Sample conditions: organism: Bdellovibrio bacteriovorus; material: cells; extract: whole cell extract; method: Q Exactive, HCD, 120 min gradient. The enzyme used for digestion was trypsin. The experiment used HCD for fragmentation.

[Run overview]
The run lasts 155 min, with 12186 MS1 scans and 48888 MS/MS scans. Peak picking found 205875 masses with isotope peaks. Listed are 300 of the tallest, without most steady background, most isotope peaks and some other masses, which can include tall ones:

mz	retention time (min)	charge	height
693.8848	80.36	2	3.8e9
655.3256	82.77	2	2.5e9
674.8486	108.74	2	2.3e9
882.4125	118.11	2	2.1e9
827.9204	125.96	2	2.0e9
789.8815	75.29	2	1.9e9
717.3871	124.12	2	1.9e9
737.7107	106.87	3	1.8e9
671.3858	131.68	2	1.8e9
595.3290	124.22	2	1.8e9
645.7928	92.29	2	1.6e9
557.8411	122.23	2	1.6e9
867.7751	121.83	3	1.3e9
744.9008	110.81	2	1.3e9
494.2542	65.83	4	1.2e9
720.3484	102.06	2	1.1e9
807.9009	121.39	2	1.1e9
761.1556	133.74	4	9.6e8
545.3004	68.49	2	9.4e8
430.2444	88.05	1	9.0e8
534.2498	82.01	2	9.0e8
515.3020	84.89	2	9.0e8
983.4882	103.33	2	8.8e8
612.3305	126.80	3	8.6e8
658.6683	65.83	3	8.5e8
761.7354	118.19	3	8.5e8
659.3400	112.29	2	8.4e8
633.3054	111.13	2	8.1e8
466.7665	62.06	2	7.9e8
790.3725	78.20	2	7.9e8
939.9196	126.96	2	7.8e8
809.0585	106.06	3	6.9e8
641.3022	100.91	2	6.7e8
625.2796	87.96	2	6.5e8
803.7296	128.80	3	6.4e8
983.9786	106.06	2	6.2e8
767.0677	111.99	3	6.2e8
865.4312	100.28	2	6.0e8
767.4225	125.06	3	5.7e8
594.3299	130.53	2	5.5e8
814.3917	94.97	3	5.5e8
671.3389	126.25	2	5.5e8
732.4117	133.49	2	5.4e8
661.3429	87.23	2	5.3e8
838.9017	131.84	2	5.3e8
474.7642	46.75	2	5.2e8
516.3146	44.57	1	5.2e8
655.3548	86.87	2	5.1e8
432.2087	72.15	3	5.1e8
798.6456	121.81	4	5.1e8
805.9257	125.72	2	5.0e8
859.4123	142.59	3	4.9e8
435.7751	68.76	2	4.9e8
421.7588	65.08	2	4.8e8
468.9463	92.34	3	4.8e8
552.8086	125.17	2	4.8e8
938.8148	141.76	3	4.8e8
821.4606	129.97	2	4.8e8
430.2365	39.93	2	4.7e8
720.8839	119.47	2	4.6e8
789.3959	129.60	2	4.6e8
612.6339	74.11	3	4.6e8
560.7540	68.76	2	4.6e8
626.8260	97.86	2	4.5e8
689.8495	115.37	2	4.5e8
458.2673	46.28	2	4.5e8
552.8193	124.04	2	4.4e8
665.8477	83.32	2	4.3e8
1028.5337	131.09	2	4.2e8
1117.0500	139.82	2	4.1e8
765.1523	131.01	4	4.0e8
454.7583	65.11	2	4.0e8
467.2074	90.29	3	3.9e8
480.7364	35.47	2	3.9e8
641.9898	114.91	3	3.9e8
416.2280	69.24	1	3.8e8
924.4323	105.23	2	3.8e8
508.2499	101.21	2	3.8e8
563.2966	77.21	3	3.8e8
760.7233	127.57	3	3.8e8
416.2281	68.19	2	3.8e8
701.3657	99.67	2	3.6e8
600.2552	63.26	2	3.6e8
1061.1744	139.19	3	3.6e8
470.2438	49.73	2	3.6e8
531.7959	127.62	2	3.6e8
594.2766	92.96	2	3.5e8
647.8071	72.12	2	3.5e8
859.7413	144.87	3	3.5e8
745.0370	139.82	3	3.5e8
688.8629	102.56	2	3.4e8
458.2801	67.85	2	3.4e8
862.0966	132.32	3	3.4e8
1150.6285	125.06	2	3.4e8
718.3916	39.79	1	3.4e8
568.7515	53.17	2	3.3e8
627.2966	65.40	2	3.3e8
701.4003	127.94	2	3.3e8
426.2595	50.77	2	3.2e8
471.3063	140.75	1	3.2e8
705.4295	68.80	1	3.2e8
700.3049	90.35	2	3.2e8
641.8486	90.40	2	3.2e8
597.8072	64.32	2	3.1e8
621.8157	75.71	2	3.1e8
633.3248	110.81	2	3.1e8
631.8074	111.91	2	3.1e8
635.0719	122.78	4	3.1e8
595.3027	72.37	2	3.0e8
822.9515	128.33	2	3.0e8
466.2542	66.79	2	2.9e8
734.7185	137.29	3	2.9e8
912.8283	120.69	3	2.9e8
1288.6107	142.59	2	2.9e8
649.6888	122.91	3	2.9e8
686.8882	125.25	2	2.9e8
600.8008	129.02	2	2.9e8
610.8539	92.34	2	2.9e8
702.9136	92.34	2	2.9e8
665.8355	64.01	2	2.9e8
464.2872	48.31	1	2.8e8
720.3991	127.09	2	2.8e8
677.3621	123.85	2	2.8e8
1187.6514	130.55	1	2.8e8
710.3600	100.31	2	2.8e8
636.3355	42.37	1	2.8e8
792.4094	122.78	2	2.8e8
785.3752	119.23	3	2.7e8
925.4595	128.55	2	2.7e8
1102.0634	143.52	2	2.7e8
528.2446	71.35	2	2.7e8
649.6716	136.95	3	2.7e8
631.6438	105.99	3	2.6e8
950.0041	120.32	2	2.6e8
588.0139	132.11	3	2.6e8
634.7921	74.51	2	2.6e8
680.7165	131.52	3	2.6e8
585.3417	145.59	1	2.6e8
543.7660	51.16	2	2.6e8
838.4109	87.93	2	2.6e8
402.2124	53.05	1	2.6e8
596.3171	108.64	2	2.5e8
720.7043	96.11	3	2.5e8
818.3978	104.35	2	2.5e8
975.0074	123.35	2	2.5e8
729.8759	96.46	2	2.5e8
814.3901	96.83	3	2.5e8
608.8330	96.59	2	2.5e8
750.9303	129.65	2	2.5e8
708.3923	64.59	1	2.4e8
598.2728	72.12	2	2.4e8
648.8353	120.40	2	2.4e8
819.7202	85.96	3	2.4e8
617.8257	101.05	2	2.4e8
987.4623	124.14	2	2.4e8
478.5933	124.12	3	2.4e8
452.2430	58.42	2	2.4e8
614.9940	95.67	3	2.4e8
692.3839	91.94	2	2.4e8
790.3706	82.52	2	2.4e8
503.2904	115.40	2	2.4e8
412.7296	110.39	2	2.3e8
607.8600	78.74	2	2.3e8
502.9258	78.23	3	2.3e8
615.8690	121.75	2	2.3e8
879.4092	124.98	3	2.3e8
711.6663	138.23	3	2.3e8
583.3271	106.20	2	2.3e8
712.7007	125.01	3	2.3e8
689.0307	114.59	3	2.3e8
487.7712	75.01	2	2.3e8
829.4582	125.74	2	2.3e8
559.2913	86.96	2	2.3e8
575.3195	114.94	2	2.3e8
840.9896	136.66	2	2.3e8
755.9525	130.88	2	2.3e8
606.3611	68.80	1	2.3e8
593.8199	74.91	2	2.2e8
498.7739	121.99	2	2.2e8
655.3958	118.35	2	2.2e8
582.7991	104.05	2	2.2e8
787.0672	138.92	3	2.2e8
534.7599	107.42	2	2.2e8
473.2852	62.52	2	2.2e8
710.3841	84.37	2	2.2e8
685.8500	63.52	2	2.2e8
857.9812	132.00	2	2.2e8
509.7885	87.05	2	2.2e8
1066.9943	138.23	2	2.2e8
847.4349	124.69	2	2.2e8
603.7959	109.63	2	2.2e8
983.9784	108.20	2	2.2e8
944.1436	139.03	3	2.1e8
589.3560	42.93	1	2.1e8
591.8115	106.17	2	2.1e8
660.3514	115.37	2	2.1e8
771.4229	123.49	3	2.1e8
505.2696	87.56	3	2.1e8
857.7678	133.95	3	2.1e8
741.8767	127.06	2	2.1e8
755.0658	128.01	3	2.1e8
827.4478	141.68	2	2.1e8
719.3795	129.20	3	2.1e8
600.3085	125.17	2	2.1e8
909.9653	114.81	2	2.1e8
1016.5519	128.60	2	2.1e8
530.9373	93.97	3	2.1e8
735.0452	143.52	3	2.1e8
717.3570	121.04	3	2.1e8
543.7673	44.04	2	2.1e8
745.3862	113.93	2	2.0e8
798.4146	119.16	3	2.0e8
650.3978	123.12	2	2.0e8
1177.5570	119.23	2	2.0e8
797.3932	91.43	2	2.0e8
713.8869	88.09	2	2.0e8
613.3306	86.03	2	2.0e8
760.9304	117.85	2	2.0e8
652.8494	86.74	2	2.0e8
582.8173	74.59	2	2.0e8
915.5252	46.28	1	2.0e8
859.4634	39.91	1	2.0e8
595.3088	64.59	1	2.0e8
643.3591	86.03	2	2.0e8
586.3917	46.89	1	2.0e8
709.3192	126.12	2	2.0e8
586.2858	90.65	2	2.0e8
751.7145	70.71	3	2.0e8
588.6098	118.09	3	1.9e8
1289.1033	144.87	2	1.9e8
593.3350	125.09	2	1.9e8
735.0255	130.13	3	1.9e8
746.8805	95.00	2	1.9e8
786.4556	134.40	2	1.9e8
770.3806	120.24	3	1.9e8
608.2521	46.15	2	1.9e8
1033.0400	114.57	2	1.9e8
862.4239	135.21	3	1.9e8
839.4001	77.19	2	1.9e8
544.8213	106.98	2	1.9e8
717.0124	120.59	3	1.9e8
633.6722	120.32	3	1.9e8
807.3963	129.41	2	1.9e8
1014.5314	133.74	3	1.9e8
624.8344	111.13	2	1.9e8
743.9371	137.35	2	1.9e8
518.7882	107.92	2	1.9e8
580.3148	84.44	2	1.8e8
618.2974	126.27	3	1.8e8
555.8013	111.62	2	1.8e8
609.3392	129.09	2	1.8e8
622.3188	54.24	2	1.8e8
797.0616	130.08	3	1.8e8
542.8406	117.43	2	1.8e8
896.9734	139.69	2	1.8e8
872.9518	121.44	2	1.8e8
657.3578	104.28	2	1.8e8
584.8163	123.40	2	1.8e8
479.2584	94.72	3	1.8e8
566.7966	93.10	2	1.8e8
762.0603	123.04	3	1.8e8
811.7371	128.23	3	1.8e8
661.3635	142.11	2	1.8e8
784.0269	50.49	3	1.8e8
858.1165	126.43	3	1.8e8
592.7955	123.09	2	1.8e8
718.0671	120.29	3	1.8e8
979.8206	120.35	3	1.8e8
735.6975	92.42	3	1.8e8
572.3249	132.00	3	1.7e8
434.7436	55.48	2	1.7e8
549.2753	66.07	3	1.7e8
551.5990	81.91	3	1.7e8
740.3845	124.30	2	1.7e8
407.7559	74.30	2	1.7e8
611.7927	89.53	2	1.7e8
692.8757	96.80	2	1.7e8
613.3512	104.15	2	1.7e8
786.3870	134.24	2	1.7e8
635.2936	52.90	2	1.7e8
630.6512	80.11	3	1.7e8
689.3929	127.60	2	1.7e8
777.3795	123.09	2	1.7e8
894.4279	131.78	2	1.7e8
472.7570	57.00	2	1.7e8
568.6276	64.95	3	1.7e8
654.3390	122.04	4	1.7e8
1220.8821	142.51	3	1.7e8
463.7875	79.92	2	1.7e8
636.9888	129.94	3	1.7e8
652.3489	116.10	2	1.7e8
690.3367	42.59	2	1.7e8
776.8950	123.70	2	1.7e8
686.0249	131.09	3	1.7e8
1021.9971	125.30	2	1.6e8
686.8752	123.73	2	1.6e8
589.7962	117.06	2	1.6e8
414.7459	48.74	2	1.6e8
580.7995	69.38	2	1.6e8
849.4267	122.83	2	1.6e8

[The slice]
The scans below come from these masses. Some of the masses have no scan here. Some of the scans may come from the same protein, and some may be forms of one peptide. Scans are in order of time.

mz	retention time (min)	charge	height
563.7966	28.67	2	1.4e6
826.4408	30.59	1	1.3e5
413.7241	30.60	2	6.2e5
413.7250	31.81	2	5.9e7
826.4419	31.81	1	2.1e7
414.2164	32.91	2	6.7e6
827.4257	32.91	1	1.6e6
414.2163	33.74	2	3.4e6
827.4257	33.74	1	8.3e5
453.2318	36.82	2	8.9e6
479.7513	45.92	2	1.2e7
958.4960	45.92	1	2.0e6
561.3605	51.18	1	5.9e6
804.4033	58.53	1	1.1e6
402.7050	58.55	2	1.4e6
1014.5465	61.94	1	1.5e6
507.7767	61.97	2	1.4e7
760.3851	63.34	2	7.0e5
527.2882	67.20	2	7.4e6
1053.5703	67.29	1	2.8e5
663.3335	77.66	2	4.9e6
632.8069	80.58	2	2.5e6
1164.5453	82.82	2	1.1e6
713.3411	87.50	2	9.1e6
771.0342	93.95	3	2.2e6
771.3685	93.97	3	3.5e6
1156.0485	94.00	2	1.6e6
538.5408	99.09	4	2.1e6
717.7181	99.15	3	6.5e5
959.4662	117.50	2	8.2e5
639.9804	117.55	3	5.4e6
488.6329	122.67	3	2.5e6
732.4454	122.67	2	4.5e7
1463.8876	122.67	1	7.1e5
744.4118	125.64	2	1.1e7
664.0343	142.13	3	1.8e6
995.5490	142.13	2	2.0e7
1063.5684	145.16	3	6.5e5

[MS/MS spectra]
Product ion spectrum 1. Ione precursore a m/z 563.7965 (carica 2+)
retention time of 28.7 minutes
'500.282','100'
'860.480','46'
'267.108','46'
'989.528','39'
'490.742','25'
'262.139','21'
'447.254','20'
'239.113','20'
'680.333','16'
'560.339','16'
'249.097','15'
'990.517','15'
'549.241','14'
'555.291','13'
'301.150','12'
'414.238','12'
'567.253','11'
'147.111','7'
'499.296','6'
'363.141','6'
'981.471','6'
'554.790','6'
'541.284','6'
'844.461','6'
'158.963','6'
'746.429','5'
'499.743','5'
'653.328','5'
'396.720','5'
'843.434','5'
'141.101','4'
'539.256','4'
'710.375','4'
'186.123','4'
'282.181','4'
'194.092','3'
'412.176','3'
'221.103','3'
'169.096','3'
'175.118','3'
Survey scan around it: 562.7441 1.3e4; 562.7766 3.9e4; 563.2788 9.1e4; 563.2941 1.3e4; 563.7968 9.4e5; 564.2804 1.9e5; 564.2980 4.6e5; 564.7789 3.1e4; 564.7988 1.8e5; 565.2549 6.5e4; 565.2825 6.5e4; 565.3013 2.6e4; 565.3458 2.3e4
Fragment ions: y1 (147.111) | a2 (239.113) | b2-H2O (249.097) | y2 (262.139) | b2 (267.108) | internal K[Carbamidomethyl]D (301.150) | b3-H2O (363.141) | y3 (447.254) | b8 2+ (490.742) | a5 (539.256) | b5-H2O (549.241) | parent-H2O 2+ (554.790) | y4 (560.339) | b5 (567.253) | b6 (680.333) | y7 (860.480) | y8 (989.528)
Possible identities: {"HENSVLK[Carbamidomethyl]DK": "more likely than not"}
Protein: FliG protein (fliG, Q6MPH8), if the peptide is right

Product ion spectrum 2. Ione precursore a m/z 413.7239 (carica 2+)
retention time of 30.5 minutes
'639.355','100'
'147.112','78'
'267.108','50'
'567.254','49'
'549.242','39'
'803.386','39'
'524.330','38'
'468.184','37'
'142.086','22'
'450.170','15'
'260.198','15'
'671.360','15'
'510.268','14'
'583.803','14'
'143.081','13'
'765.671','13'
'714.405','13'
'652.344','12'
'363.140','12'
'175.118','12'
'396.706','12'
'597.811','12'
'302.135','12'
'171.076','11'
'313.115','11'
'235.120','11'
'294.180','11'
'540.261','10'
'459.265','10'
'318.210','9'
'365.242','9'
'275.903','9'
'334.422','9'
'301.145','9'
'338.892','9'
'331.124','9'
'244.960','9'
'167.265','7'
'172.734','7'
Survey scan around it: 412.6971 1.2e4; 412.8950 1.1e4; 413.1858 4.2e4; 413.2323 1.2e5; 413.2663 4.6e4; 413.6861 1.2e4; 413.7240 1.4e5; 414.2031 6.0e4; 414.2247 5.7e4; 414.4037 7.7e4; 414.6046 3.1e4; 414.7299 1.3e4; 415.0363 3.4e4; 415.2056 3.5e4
Fragment ions: y1 (147.112) | y2 (260.198) | b2 (267.108) | internal ENS-H2O (313.115) | internal ENS (331.124) | b3-H2O (363.140) | b4-H2O (450.170) | b4 (468.184) | b5-H2O (549.242) | b5 (567.254)
Possible identities: {"HENSVLK": "highly likely"}
Protein: FliG protein (fliG, Q6MPH8)

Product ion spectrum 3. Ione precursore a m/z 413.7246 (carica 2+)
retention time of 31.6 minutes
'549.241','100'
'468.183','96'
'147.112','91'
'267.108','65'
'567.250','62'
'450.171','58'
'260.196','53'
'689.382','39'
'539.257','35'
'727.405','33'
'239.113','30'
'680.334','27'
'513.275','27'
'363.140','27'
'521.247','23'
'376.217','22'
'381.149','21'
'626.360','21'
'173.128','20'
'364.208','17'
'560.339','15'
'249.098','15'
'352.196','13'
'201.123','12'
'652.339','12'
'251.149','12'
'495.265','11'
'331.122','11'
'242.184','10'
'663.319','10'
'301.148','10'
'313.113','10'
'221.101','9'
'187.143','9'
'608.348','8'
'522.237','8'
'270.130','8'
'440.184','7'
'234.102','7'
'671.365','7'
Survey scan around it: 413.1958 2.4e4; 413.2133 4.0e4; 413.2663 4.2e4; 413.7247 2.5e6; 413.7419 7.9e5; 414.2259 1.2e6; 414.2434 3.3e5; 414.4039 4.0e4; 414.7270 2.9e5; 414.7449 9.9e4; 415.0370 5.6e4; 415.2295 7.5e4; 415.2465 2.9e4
Same precursor as scan 2. Recurring here: that scan's b2, b4, b5, y1 and y2.
Fragment ions: y1 (147.112) | a2 (239.113) | y2-H2O (242.184) | b2-H2O (249.098) | y2 (260.196) | b2 (267.108) | internal NSV (301.148) | internal ENS-H2O (313.113) | internal ENS (331.122) | b3-H2O (363.140) | b3 (381.149) | a4 (440.184) | b4-H2O (450.171) | b4 (468.183) | a5 (539.257) | b5-H2O (549.241) | y5 (560.339) | b5 (567.250) | a6 (652.339) | y6-H2O (671.365) | b6 (680.334) | y6 (689.382)
Possible identities: {"HENSVLK": "almost certain"}
Protein: FliG protein (fliG, Q6MPH8)
Further peaks fit a co-eluting peptide: VTLHTQK (2+, m/z 413.74): b2 (201.123) | y3 (376.217) | y4 (513.275) | y5 (626.360) | y6 (727.405)

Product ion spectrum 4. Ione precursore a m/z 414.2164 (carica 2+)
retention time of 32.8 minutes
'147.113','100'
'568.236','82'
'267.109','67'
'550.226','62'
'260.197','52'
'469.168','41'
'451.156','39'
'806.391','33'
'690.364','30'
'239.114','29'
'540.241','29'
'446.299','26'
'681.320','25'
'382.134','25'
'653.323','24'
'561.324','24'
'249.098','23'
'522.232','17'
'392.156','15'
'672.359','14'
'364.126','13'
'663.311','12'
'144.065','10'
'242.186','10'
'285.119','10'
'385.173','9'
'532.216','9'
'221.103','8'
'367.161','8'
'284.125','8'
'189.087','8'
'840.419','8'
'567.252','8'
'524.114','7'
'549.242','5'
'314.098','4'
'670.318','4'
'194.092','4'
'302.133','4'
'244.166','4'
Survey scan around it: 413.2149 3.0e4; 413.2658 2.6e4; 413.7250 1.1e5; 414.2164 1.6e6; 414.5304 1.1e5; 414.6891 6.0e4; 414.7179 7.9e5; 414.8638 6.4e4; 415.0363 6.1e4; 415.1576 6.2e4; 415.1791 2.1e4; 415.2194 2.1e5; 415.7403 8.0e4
Relative to scan 3, the neutral mass is about 0.98 Da heavier. Recurring here: that scan's b2, y1 and y2. Shifted by that mass: that scan's b3 to 382.134, b4 to 469.168, b5 to 568.236, b6 to 681.320, y5 to 561.324.
Fragment ions: y1 (147.113) | a2 (239.114) | y2-H2O (242.186) | b2-H2O (249.098) | y2 (260.197) | b2 (267.109) | internal N[Deamidated]SV-H2O (284.125) | internal N[Deamidated]SV (302.133) | b3-H2O (364.126) | b3 (382.134) | y4 (446.299) | b4-H2O (451.156) | b4 (469.168) | a5 (540.241) | b5-H2O (550.226) | y5 (561.324) | b5 (568.236) | a6 (653.323) | b6-H2O (663.311) | y6-H2O (672.359) | b6 (681.320) | y6 (690.364)
Possible identities: {"HEN[Deamidated]SVLK": "almost certain"}
Protein: FliG protein (fliG, Q6MPH8)

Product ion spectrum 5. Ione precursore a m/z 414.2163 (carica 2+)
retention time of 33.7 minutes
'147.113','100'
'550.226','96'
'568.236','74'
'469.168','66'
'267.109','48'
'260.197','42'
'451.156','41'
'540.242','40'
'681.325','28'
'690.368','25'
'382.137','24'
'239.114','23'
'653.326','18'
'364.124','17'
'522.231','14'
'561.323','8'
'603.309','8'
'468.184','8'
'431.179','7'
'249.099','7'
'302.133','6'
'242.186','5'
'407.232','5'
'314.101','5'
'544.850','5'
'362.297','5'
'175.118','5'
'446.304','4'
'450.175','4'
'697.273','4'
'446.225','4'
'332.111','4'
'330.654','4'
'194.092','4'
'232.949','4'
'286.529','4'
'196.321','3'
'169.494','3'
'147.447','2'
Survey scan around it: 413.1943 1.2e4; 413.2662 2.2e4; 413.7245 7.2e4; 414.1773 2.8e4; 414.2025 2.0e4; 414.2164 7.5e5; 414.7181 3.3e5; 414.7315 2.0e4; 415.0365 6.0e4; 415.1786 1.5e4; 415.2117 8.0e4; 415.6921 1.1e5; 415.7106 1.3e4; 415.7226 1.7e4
Same precursor as scan 4. Recurring here: that scan's b3, b4, b5, b6, y1, y2, y5 and y6.
Fragment ions: y1 (147.113) | a2 (239.114) | y2-H2O (242.186) | b2-H2O (249.099) | y2 (260.197) | b2 (267.109) | internal N[Deamidated]SV (302.133) | internal EN[Deamidated]S (332.111) | b3-H2O (364.124) | b3 (382.137) | internal EN[Deamidated]SV (431.179) | b4-H2O (451.156) | b4 (469.168) | a5 (540.242) | b5-H2O (550.226) | y5 (561.323) | b5 (568.236) | a6 (653.326) | b6 (681.325) | y6 (690.368)
Possible identities: {"HEN[Deamidated]SVLK": "almost certain"}
Protein: FliG protein (fliG, Q6MPH8)

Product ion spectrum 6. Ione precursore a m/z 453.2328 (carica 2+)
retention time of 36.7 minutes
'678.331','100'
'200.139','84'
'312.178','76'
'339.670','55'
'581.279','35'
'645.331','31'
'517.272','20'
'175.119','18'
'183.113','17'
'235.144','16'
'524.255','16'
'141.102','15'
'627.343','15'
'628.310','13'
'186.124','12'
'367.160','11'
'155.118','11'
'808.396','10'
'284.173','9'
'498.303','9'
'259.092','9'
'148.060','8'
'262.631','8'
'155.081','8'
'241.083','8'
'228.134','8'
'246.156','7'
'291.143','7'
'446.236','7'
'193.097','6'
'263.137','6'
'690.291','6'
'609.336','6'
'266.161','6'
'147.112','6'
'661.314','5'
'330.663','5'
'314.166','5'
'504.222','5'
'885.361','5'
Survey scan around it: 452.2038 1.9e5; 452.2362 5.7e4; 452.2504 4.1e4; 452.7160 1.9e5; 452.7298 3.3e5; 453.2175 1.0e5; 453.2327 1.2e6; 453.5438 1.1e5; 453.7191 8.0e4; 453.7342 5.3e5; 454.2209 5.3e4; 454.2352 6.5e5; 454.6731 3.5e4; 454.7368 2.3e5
Fragment ions: internal PG (155.081) | y1 (175.119) | a2 (200.139) | b2 (228.134) | y4 2+ (262.631) | y5 2+ (291.143) | y2 (312.178) | y6-H2O 2+ (330.663) | y6 2+ (339.670) | internal PGPD (367.160) | internal PGPDH (504.222) | y4 (524.255) | y5 (581.279) | y6 (678.331)
Possible identities: {"NLPGPDHR": "almost certain"}
Protein: Putative N-acetylneuraminic acid synthetase (neuB, Q6MMF1)

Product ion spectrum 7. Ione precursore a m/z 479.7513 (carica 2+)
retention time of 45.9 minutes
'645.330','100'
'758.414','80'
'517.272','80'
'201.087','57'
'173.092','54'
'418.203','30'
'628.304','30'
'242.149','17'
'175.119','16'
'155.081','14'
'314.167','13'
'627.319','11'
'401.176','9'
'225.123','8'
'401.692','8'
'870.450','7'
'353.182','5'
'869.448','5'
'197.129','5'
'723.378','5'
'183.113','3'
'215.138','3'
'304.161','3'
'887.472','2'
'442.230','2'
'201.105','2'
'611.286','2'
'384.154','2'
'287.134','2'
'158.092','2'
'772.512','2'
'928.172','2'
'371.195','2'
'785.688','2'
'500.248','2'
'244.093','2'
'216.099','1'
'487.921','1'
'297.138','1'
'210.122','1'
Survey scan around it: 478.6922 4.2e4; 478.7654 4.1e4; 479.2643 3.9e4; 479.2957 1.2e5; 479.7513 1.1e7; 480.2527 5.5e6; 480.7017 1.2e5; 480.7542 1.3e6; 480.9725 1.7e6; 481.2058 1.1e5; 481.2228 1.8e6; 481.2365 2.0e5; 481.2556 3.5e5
Fragment ions: y1-NH3 (158.092) | a2 (173.092) | y1 (175.119) | b2 (201.087) | internal NE-CO (216.099) | internal IQ (242.149) | internal NE (244.093) | y2-NH3 (287.134) | y2 (304.161) | b3 (314.167) | y6-NH3 2+ (371.195) | y3-NH3 (401.176) | y3 (418.203) | b4 (442.230) | y4-NH3 (500.248) | y4 (517.272) | y5-H2O (627.319) | y5-NH3 (628.304) | y5 (645.330) | y6 (758.414) | y7-H2O (869.448)
Possible identities: {"AEIQVNER": "almost certain"}
Protein: Putative N-acetylneuraminic acid synthetase (neuB, Q6MMF1)

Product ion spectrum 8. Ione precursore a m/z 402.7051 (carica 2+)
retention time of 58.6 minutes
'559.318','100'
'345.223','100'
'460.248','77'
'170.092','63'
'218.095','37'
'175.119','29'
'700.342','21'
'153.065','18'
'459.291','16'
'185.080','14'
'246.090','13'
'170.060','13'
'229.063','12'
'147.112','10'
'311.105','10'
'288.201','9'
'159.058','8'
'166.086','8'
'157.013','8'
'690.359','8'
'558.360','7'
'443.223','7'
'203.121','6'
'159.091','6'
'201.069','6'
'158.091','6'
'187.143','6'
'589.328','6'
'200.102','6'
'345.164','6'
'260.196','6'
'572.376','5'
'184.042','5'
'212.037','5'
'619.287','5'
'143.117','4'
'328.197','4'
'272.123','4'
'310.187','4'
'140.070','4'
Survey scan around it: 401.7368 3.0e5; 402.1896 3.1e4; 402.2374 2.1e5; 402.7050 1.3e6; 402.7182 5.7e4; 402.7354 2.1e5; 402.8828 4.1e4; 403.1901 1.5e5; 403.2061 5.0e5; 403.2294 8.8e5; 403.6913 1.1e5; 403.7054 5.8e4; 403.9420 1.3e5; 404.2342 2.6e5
Fragment ions: y1-NH3 (158.091) | y1 (175.119) | a2 (218.095) | b2-NH3 (229.063) | b2 (246.090) | internal VDG (272.123) | y2 (288.201) | y3-NH3 (328.197) | y3 (345.223) | y4-NH3 (443.223) | y4 (460.248) | y5 (559.318) | y6 (690.359)
Possible identities: {"NMVDGIR": "almost certain"}
Protein: Putative N-acetylneuraminic acid synthetase (neuB, Q6MMF1)

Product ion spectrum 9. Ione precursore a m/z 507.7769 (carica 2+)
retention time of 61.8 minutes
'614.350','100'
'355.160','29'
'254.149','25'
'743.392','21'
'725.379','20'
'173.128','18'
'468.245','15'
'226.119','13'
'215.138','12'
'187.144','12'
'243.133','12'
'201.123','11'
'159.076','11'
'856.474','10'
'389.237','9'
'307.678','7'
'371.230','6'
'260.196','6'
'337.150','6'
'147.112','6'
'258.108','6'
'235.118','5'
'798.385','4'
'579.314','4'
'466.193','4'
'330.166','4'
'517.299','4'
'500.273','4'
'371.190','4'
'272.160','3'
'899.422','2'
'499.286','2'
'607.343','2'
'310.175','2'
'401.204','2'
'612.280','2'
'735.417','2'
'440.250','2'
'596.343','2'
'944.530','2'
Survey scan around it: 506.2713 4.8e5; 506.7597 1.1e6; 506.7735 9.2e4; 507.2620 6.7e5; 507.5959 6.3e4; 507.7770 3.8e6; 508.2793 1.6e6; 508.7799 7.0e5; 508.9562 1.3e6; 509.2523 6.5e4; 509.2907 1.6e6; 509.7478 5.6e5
Fragment ions: y1 (147.112) | b2 (159.076) | internal SL-CO (173.128) | internal SL (201.123) | internal LE-CO (215.138) | internal PQ (226.119) | internal LE (243.133) | b3-H2O (254.149) | internal QE (258.108) | y2 (260.196) | b3 (272.160) | y5 2+ (307.678) | internal SLE (330.166) | internal EPQ-H2O (337.150) | internal EPQ (355.160) | internal QEL (371.190) | y3-H2O (371.230) | y3 (389.237) | b4 (401.204) | internal LEPQ (468.245) | y4-H2O (499.286) | y4-NH3 (500.273) | y4 (517.299) | y5-H2O (596.343) | y5 (614.350) | y6-H2O (725.379) | y6 (743.392) | y7 (856.474)
Possible identities: {"ASLEPQELK": "almost certain"}
Protein: Putative N-acetylneuraminic acid synthetase (neuB, Q6MMF1)

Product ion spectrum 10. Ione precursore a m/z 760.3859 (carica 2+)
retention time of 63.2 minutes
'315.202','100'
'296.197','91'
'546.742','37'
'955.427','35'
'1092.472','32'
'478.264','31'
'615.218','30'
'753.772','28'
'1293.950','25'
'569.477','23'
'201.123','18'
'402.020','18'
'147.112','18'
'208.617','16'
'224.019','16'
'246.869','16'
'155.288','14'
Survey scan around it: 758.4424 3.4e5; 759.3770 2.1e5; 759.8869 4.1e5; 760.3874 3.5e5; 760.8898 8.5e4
Fragment ions: y1 (147.112) | b2 (201.123) | b3-H2O (296.197) | y3 (315.202) | y4 (478.264) | y9 2+ (546.742) | y8 (955.427) | y9 (1092.472)
Possible identities: {"VTILHC[Carbamidomethyl]TTDYPAK selected as M+1": "almost certain"}
Protein: Putative N-acetylneuraminic acid synthetase (neuB, Q6MMF1)

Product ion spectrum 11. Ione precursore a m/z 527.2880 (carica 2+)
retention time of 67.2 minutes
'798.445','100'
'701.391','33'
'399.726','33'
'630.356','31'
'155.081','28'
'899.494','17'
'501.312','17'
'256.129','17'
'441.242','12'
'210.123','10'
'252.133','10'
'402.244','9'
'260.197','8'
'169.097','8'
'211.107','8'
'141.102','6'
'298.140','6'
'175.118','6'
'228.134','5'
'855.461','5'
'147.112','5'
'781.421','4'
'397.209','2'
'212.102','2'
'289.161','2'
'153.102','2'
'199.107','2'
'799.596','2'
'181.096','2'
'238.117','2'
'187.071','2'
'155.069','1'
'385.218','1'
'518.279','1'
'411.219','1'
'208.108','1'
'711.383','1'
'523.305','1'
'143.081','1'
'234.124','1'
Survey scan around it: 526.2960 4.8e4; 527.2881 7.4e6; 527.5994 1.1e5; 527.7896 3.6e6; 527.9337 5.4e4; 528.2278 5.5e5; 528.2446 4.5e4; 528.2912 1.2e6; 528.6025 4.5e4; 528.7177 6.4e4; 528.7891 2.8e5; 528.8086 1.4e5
Fragment ions: internal PA-CO (141.102) | b2 (155.081) | internal PA (169.097) | y1 (175.118) | internal PT-H2O (181.096) | internal PT (199.107) | a3 (228.134) | b3-H2O (238.117) | b3 (256.129) | y2 (289.161) | internal PAE (298.140) | y3-NH3 (385.218) | internal PAEV (397.209) | y7 2+ (399.726) | y3 (402.244) | y8-H2O 2+ (441.242) | y4 (501.312) | parent-H2O 2+ (518.279) | y5 (630.356) | y6 (701.391) | y7-NH3 (781.421) | y7 (798.445) | y8 (899.494)
Possible identities: {"GPTPAEVLNR": "almost certain"}
Protein: Putative N-acetylneuraminic acid synthetase (neuB, Q6MMF1)

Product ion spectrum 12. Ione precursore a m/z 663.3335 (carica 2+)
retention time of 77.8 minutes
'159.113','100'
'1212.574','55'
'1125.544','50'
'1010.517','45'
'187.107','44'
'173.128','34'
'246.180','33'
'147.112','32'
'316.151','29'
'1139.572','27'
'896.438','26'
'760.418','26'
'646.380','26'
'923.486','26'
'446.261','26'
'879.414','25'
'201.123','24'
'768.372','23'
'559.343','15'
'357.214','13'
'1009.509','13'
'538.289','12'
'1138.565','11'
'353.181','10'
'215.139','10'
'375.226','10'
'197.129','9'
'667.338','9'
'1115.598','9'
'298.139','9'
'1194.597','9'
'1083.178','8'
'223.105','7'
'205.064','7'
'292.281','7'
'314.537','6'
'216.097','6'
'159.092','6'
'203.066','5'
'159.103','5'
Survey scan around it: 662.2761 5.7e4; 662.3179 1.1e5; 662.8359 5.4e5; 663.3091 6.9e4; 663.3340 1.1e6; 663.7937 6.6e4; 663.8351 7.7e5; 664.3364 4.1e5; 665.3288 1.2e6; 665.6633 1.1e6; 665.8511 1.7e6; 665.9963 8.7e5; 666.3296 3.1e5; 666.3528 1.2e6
Fragment ions: y1 (147.112) | a2 (173.128) | b2 (201.123) | internal SD (203.066) | y2 (246.180) | b3-H2O (298.139) | b3 (316.151) | y3-H2O (357.214) | y3 (375.226) | y4 (446.261) | y5 (559.343) | y6 (646.380) | y7 (760.418) | y8 (923.486) | y9 (1010.517) | y10 (1125.544) | y11 (1212.574)
Possible identities: {"ISDSYNSLAEVK": "almost certain"}
Protein: Uncharacterized protein (Bd1473, Q6MMZ6)

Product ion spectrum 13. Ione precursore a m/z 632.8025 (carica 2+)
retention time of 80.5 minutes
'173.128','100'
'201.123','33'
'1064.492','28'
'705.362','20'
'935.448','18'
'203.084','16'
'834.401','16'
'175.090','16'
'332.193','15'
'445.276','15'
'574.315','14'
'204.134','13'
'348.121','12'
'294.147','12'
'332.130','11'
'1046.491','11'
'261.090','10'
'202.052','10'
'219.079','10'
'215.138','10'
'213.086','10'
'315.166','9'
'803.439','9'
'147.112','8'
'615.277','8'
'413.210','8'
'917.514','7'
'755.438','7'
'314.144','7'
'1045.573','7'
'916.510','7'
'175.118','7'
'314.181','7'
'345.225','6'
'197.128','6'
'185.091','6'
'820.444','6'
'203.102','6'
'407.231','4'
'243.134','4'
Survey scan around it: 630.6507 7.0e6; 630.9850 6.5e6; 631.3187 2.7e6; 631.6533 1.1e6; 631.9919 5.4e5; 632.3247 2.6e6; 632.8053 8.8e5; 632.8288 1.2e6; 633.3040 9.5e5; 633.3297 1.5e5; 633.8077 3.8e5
Fragment ions: nothing assigned
Possible identities: no peptide assigned

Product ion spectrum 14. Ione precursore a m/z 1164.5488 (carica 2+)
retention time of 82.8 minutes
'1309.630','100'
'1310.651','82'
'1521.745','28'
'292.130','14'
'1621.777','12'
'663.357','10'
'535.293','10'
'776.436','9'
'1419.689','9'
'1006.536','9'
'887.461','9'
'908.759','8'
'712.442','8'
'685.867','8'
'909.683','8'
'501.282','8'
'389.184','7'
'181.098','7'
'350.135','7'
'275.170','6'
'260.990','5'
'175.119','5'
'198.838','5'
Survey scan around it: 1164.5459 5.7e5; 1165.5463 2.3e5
Fragment ions: y2 (275.170) | b3 (350.135) | y4 (535.293) | y5 (663.357) | y6-CH4SO (712.442) | y6 (776.436) | y7-NH3 (887.461) | y12 (1419.689) | y14 (1621.777)
Possible identities: {"ADYQVETTGNNETQLQM[Oxidation]IQK selected as M+1": "highly likely"}
Protein: Putative N-acetylneuraminic acid synthetase (neuB, Q6MMF1)

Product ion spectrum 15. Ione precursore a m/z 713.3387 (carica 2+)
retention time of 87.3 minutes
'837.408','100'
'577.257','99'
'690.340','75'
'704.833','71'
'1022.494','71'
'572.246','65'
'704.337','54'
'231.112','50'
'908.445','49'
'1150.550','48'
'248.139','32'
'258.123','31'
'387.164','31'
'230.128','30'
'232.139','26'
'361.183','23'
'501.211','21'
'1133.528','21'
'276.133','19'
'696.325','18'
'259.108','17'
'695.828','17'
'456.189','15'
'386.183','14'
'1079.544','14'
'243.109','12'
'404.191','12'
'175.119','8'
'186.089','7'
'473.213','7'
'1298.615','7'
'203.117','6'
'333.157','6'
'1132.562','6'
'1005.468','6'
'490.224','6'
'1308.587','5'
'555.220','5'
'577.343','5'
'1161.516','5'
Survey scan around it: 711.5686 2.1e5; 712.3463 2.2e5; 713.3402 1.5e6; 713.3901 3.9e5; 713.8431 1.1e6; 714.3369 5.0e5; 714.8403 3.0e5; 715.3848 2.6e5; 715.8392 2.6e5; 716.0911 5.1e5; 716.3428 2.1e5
Fragment ions: y1 (175.119) | y2 (232.139) | internal QN (243.109) | a2 (248.139) | b2-H2O (258.123) | b2-NH3 (259.108) | b2 (276.133) | internal NAF (333.157) | y3 (361.183) | b3-H2O (386.183) | b3-NH3 (387.164) | b3 (404.191) | y4 (490.224) | b4-NH3 (501.211) | b5-NH3 (572.246) | y5 (577.257) | y6 (690.340) | parent-H2O 2+ (704.337) | parent-NH3 2+ (704.833) | y7 (837.408) | y8 (908.445) | y9-NH3 (1005.468) | y9 (1022.494) | y10-NH3 (1133.528) | y10 (1150.550)
Possible identities: {"QFQNAFISEEGR": "almost certain"}
Protein: Putative N-acetylneuraminic acid synthetase (neuB, Q6MMF1)

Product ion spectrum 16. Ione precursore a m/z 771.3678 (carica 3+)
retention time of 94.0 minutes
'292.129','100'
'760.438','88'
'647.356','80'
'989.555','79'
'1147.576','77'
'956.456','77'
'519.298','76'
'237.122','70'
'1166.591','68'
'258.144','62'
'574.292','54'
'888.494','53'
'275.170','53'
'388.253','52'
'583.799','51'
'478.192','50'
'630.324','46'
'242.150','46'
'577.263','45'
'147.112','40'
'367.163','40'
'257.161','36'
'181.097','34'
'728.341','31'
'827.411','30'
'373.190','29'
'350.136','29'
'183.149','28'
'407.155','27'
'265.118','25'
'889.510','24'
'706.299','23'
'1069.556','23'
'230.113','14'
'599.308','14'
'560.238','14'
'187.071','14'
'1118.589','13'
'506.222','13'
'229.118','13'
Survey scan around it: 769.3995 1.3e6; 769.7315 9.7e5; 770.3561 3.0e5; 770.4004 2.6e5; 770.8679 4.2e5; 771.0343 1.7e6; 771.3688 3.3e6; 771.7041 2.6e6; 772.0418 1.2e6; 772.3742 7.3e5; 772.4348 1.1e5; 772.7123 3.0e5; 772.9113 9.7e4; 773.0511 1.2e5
Fragment ions: y1 (147.112) | b2 (187.071) | internal VE (229.118) | internal TQ (230.113) | internal QL (242.150) | y2-H2O (257.161) | y2-NH3 (258.144) | y2 (275.170) | internal YQ (292.129) | b3 (350.136) | internal LQM (373.190) | y3 (388.253) | internal DYQ (407.155) | b4 (478.192) | internal DYQV (506.222) | y4 (519.298) | b5-NH3 (560.238) | b5 (577.263) | y5-NH3 (630.324) | y5 (647.356) | b6 (706.299) | y6 (760.438) | y7 (888.494) | y8 (989.555) | y9 (1118.589)
Possible identities: {"ADYQVETTGNNETQLQMIQK selected as M+1": "almost certain"}
Protein: Putative N-acetylneuraminic acid synthetase (neuB, Q6MMF1)

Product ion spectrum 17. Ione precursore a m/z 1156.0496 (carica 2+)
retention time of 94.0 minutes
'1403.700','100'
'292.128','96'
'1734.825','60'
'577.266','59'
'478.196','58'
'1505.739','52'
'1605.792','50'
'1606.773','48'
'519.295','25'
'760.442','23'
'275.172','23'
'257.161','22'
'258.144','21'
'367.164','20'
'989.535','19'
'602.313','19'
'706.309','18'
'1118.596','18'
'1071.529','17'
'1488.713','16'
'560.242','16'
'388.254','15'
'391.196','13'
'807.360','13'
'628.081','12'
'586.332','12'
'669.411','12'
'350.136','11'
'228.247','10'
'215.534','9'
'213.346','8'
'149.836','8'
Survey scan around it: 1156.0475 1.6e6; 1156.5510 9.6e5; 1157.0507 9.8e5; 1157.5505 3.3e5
Fragment ions: y2-H2O (257.161) | y2-NH3 (258.144) | y2 (275.172) | internal YQ (292.128) | b3 (350.136) | y3 (388.254) | internal YQV (391.196) | b4 (478.196) | y4 (519.295) | b5-NH3 (560.242) | b5 (577.266) | b6 (706.309) | y6 (760.442) | b7 (807.360) | y8 (989.535) | y9 (1118.596) | y12 (1403.700) | y14 (1605.792) | y15 (1734.825)
Possible identities: {"ADYQVETTGNNETQLQMIQK": "almost certain"}
Protein: Putative N-acetylneuraminic acid synthetase (neuB, Q6MMF1)

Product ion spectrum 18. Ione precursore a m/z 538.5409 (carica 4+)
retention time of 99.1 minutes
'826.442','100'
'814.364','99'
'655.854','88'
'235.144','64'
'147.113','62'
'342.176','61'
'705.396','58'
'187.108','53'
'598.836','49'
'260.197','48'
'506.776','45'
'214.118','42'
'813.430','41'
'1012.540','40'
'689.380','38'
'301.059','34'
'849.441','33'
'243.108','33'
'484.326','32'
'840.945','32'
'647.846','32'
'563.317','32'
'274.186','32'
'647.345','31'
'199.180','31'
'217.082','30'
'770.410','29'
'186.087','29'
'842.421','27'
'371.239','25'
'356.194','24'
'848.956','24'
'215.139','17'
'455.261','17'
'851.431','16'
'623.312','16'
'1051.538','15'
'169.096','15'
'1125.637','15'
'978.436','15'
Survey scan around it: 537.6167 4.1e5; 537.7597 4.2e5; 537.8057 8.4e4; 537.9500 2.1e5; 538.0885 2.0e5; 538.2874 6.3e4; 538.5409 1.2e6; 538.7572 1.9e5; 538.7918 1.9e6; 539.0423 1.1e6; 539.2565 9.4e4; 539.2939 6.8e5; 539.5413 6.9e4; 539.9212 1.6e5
Relative to scan 3, this peptide measures about 1324.70 Da heavier. The peaks in common include that scan's y1, y2 and y6.
Fragment ions: y1 (147.113) | internal SV-H2O (169.096) | internal NA (186.087) | internal SV (187.108) | b2 (214.118) | y4-NH3 2+ (215.139) | internal SE (217.082) | internal NQ (243.108) | y2 (260.197) | b3 (342.176) | internal NQL (356.194) | b4 (455.261) | y8 2+ (506.776) | y9 2+ (563.317) | y10 2+ (598.836) | y11-NH3 2+ (647.345) | y11-NH3 2+ iso1 (647.846) | y11 2+ (655.854) | y6 (689.380) | y12 2+ (705.396) | y14 2+ (813.430) | y7 (826.442) | y15 2+ (848.956) | y8 (1012.540) | y9 (1125.637)
Possible identities: {"VNQLASEVNALK[Carboxymethyl]HENSVLK": "more likely than not"}
Protein: FliG protein (fliG, Q6MPH8), if the peptide is right

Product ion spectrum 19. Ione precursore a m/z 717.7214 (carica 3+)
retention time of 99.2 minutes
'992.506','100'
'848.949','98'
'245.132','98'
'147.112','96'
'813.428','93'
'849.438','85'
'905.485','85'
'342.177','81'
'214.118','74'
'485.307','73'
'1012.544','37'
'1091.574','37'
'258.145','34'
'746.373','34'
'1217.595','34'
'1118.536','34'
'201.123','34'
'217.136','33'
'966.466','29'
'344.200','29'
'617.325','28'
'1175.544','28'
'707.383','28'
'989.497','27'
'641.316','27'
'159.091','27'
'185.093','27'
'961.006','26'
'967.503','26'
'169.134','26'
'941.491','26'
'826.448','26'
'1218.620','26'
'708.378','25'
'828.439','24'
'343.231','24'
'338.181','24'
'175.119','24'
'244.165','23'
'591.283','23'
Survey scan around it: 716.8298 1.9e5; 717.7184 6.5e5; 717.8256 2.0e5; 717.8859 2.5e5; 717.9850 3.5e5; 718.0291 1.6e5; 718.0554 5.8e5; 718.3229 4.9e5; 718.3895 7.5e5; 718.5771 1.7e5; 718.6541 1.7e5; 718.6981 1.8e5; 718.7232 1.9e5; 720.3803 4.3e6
Fragment ions: y1 (147.112) | b2 (214.118) | b3 (342.177) | y14 2+ (813.428) | y7 (826.448) | y15 2+ (848.949) | y16 2+ (905.485) | y17-NH3 2+ (961.006) | y8 (1012.544)
Possible identities: {"VNQLASEVNALK[Carboxymethyl]HENSVLK": "about even"}
Protein: FliG protein (fliG, Q6MPH8), if the peptide is right

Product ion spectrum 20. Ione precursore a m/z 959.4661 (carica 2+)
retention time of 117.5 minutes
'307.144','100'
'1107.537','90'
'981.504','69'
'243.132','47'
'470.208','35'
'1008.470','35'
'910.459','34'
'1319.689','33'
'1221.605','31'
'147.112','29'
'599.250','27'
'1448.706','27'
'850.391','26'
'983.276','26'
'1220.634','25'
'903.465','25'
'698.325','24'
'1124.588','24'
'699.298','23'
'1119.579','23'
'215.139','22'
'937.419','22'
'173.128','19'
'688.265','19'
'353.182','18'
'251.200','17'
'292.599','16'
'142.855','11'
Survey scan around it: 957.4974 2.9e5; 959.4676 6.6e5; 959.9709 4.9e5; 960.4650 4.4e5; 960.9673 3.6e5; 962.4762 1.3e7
Fragment ions: y1 (147.112) | a2 (215.139) | b2 (243.132) | y2 (307.144) | y3 (470.208) | y4 (599.250) | y5 (698.325) | y7 (910.459) | b8 (937.419) | y8 (981.504) | b9 (1008.470) | b10 (1107.537) | b11 (1220.634) | b12 (1319.689) | b13 (1448.706)
Possible identities: {"LELDEEAHAVLVEYC[Carbamidomethyl]K": "almost certain"}
Protein: Putative N-acetylneuraminic acid synthetase (neuB, Q6MMF1)

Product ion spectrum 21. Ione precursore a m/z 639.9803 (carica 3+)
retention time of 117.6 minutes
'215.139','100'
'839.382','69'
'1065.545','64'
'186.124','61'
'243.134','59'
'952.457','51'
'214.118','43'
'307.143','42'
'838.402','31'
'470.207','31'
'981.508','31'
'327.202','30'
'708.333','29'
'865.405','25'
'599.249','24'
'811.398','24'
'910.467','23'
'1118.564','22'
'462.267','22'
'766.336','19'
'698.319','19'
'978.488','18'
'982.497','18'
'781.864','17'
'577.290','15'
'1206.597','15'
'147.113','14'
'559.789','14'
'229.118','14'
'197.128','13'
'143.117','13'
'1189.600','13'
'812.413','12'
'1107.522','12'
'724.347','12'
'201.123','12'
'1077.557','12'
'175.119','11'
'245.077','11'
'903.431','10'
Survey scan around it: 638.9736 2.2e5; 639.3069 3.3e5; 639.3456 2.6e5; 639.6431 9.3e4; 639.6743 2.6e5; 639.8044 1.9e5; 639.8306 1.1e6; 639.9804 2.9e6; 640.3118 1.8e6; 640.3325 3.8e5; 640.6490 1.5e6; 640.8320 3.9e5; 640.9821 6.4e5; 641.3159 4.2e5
The same neutral mass as scan 20, at another charge and at about the same time. Shared peaks include scan 20's b10, y1, y2, y3, y4, y5, y7 and y8.
Fragment ions: y1 (147.113) | internal LD-CO (201.123) | a2 (215.139) | internal LD (229.118) | b2 (243.134) | internal DE (245.077) | y2 (307.143) | y3 (470.207) | y9 2+ (559.789) | y4 (599.249) | y5 (698.319) | y12 2+ (724.347) | y13 2+ (781.864) | y6 (811.398) | y14 2+ (838.402) | y7 (910.467) | y8 (981.508) | b10 (1107.522) | y9 (1118.564) | y10 (1189.600)
Possible identities: {"LELDEEAHAVLVEYC[Carbamidomethyl]K": "almost certain"}
Protein: Putative N-acetylneuraminic acid synthetase (neuB, Q6MMF1)

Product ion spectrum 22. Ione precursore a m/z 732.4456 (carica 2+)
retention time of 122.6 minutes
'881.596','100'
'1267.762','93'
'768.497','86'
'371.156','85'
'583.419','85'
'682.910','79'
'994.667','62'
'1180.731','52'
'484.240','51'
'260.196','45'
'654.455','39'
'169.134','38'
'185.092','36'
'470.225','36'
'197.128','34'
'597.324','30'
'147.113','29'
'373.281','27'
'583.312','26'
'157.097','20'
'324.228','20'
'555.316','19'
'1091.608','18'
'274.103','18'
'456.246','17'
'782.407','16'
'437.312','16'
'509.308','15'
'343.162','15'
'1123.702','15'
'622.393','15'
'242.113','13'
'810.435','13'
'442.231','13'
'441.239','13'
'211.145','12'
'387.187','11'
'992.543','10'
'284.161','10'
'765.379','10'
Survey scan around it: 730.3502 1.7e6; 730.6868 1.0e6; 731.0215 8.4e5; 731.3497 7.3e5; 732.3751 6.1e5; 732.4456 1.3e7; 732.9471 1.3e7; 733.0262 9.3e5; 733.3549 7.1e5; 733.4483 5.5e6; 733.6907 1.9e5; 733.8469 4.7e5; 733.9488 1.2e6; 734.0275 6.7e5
Fragment ions: y1 (147.113) | internal PS-CO (157.097) | a2 (169.134) | internal PS (185.092) | b2 (197.128) | internal PL (211.145) | internal PSG (242.113) | y2 (260.196) | internal SGE (274.103) | b3 (284.161) | internal PLL (324.228) | internal PSGE (371.156) | y3 (373.281) | internal SGEI (387.187) | internal PLLL (437.312) | a5 (442.231) | b5 (470.225) | internal PSGEI (484.240) | a6 (555.316) | b6 (583.312) | y5 (583.419) | internal PSGEII (597.324) | y6 (654.455) | y13 2+ (682.910) | y7 (768.497) | b8 (810.435) | y9 (994.667) | b11 (1091.608) | y10 (1123.702) | y11 (1180.731) | y12 (1267.762)
Possible identities: {"VPSGEIINAPLLLK": "almost certain"}
Protein: Putative N-acetylneuraminic acid synthetase (neuB, Q6MMF1)

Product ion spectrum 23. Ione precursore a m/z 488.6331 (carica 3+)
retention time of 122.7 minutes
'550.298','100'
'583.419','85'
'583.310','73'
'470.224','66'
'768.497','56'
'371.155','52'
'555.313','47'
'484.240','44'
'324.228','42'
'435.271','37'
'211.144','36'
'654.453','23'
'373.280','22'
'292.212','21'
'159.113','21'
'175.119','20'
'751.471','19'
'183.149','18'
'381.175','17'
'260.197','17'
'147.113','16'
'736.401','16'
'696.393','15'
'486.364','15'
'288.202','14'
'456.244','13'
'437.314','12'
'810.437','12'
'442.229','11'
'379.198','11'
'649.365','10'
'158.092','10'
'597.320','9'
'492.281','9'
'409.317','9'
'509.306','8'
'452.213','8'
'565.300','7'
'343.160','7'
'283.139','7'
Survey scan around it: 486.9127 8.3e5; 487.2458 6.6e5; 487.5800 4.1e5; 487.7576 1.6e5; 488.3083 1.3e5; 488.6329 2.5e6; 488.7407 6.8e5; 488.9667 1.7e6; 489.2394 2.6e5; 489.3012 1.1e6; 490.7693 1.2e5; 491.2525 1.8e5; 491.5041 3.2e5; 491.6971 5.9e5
Same neutral mass as scan 22, in a different charge state and at about the same time. Shared peaks include that scan's b6, b8, y1, y2, y3, y5, y6 and y7.
Fragment ions: y1 (147.113) | internal PL-CO (183.149) | internal PL (211.144) | y2 (260.197) | internal NAP (283.139) | y5 2+ (292.212) | internal PLL (324.228) | internal PSGE (371.155) | y3 (373.280) | internal PLLL (437.314) | a5 (442.229) | b5-H2O (452.213) | b5 (470.224) | internal PSGEI (484.240) | y4 (486.364) | a6 (555.313) | b6-H2O (565.300) | b6 (583.310) | y5 (583.419) | internal PSGEII (597.320) | y6 (654.453) | b7 (696.393) | y7-NH3 (751.471) | y7 (768.497) | b8 (810.437)
Possible identities: {"VPSGEIINAPLLLK": "almost certain"}
Protein: Putative N-acetylneuraminic acid synthetase (neuB, Q6MMF1)

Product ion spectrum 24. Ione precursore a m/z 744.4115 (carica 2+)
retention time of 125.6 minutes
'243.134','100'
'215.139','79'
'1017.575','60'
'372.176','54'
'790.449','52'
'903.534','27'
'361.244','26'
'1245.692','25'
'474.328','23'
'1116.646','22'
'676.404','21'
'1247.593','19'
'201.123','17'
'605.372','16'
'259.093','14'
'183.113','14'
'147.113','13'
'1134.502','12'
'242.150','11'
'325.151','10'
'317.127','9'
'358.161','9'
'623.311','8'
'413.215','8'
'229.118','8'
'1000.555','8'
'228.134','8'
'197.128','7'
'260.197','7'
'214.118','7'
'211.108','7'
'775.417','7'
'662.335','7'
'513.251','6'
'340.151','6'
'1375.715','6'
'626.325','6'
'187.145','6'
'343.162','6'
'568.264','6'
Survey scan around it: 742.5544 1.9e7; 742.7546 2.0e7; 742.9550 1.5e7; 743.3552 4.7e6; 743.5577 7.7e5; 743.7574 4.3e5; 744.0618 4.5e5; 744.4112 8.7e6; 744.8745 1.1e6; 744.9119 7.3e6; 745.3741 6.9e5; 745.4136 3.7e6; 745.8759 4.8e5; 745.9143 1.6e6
Fragment ions: y1 (147.113) | internal EV-CO (201.123) | internal EV-H2O (211.108) | internal VN (214.118) | a2 (215.139) | internal NL (228.134) | internal EV (229.118) | b2 (243.134) | internal EE (259.093) | y2 (260.197) | internal NAM (317.127) | internal EVN-H2O (325.151) | internal EEV-H2O (340.151) | internal EVN (343.162) | internal EEV (358.161) | y3 (361.244) | b3 (372.176) | internal NLNA (413.215) | y4 (474.328) | b5-NH3 (568.264) | y5 (605.372) | y6 (676.404) | y7 (790.449) | y8 (903.534) | y9-NH3 (1000.555) | y9 (1017.575) | y10 (1116.646) | y11 (1245.692)
Possible identities: {"LEEVNLNAMLTIK": "almost certain"}
Protein: Putative N-acetylneuraminic acid synthetase (neuB, Q6MMF1)

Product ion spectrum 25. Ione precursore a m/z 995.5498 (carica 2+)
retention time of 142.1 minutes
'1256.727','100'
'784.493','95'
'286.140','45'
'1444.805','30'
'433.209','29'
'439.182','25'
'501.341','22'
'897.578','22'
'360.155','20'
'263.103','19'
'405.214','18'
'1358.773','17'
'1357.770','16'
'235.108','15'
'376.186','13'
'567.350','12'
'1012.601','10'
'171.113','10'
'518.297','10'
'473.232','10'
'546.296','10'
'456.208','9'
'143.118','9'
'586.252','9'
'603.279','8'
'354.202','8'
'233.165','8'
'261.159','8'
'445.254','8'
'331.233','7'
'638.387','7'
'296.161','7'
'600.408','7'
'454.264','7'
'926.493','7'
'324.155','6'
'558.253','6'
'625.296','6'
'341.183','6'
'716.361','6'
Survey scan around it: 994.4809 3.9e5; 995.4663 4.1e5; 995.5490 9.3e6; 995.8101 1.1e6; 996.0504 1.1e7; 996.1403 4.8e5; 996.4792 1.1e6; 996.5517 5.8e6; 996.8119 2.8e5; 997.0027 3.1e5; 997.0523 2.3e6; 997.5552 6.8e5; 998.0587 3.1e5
Fragment ions: a2 (143.118) | b2 (171.113) | internal FL-CO (233.165) | internal DF-CO (235.108) | internal FL (261.159) | internal DF (263.103) | b3 (286.140) | y3 (331.233) | internal PSVG (341.183) | internal PFD (360.155) | internal IDF (376.186) | a4 (405.214) | b4 (433.209) | internal PSVGL (454.264) | y5 (501.341) | a5 (518.297) | b5 (546.296) | internal PSVGLL (567.350) | y6 (600.408) | b7-H2O (716.361) | y8 (784.493) | y9 (897.578) | y10 (1012.601) | y12 (1256.727) | y13 (1357.770) | y13 iso1 (1358.773) | y14 (1444.805)
Possible identities: {"GIDFLSTPFDIPSVGLLAK": "almost certain"}
Protein: Putative N-acetylneuraminic acid synthetase (neuB, Q6MMF1)

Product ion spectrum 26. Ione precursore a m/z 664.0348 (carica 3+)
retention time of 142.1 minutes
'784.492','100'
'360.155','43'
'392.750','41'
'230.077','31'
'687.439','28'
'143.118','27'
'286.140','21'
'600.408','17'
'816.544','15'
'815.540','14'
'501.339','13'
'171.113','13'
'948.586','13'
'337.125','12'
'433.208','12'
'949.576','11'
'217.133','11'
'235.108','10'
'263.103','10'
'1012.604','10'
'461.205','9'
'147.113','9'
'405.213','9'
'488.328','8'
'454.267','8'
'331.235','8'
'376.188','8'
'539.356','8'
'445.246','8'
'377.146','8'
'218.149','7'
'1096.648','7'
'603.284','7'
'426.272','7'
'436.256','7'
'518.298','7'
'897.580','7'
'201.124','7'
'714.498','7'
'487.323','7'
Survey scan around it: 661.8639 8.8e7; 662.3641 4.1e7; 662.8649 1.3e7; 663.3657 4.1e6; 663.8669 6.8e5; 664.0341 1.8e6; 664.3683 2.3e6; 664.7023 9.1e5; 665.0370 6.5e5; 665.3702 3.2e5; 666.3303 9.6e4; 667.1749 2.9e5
Same neutral mass as scan 25, in a different charge state and at about the same time. The peaks in common include that scan's b3, b4, y3, y5, y6, y8, y9 and y10.
Fragment ions: a2 (143.118) | y1 (147.113) | b2 (171.113) | y2-NH3 (201.124) | y2 (218.149) | internal DF-CO (235.108) | internal DF (263.103) | b3 (286.140) | y3 (331.235) | internal PFD (360.155) | internal IDF (376.188) | y8 2+ (392.750) | a4 (405.213) | b4 (433.208) | internal PSVGL (454.267) | internal TPFD (461.205) | y5 (501.339) | y6 (600.408) | y7 (687.439) | y8 (784.492) | y9 (897.580) | y10 (1012.604)
Possible identities: {"GIDFLSTPFDIPSVGLLAK": "almost certain"}
Protein: Putative N-acetylneuraminic acid synthetase (neuB, Q6MMF1)

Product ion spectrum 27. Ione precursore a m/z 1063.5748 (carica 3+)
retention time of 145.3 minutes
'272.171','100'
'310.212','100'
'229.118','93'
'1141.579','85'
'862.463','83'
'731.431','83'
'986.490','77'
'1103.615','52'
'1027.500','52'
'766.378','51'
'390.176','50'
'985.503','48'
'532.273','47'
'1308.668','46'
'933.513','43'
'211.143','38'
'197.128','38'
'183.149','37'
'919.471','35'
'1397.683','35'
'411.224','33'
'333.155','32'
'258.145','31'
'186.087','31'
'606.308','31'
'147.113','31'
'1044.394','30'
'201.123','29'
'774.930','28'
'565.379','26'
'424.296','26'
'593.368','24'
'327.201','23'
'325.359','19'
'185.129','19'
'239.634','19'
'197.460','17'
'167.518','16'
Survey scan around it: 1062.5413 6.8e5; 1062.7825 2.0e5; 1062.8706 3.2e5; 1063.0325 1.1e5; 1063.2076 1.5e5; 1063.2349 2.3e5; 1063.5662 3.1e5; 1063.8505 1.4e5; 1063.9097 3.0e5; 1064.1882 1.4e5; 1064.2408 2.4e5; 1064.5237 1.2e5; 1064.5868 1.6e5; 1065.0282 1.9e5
Fragment ions: y1 (147.113) | b2 (186.087) | y2-H2O (258.145) | internal AIAA (327.201) | b3 (333.155) | b4 (390.176) | y7 (731.431) | y8 (862.463) | y9 (933.513) | y11 (1103.615)
Possible identities: {"NAFGLPIGYSDHTVGISVAIAAVAMGATLIEK selected as M+2": "highly likely"}
Protein: Putative N-acetylneuraminic acid synthetase (neuB, Q6MMF1)

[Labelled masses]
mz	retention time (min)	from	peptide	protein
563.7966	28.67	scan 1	HENSVLK[Carbamidomethyl]DK (uncertain)	fliG, if the peptide is right
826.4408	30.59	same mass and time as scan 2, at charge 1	HENSVLK	fliG
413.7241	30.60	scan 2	HENSVLK	fliG
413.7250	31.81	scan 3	HENSVLK	fliG
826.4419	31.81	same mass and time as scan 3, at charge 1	HENSVLK	fliG
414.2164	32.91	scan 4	HEN[Deamidated]SVLK	fliG
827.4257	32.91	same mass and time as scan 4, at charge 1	HEN[Deamidated]SVLK	fliG
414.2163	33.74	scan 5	HEN[Deamidated]SVLK	fliG
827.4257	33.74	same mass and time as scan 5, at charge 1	HEN[Deamidated]SVLK	fliG
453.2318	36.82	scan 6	NLPGPDHR	neuB
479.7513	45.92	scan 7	AEIQVNER	neuB
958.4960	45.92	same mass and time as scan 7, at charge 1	AEIQVNER	neuB
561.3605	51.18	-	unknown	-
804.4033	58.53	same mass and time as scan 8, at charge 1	NMVDGIR	neuB
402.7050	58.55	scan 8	NMVDGIR	neuB
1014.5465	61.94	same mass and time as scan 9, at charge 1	ASLEPQELK	neuB
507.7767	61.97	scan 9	ASLEPQELK	neuB
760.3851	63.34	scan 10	VTILHC[Carbamidomethyl]TTDYPAK selected as M+1	neuB
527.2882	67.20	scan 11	GPTPAEVLNR	neuB
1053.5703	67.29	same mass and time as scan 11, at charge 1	GPTPAEVLNR	neuB
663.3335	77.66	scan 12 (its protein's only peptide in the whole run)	ISDSYNSLAEVK	Uncharacterized protein (Q6MMZ6) (rests on one peptide)
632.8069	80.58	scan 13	unknown	-
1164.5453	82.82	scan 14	ADYQVETTGNNETQLQM[Oxidation]IQK selected as M+1	neuB
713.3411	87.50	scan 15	QFQNAFISEEGR	neuB
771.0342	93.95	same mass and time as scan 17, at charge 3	ADYQVETTGNNETQLQMIQK	neuB
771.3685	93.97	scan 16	ADYQVETTGNNETQLQMIQK selected as M+1	neuB
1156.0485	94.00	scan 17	ADYQVETTGNNETQLQMIQK	neuB
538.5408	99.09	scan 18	VNQLASEVNALK[Carboxymethyl]HENSVLK (uncertain)	fliG, if the peptide is right
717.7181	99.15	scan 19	VNQLASEVNALK[Carboxymethyl]HENSVLK (only a guess)	fliG, if the peptide is right
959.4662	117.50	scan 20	LELDEEAHAVLVEYC[Carbamidomethyl]K	neuB
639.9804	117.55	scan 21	LELDEEAHAVLVEYC[Carbamidomethyl]K	neuB
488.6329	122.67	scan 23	VPSGEIINAPLLLK	neuB
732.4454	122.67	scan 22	VPSGEIINAPLLLK	neuB
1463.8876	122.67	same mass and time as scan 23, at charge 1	VPSGEIINAPLLLK	neuB
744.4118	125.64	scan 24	LEEVNLNAMLTIK	neuB
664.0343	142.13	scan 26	GIDFLSTPFDIPSVGLLAK	neuB
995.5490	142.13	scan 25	GIDFLSTPFDIPSVGLLAK	neuB
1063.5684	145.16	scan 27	NAFGLPIGYSDHTVGISVAIAAVAMGATLIEK selected as M+2	neuB

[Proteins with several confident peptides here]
- Scans 6, 7, 8, 9, 10, 11, 14, 15, 16, 17, 20, 21, 22, 23, 24, 25, 26 and 27: 13 peptides of Putative N-acetylneuraminic acid synthetase (neuB, Q6MMF1). These scans cover residues 52-87, 90-108, 117-130, 172-183, 190-247, 254-277, 289-298 and 309-316 of its 356 residues.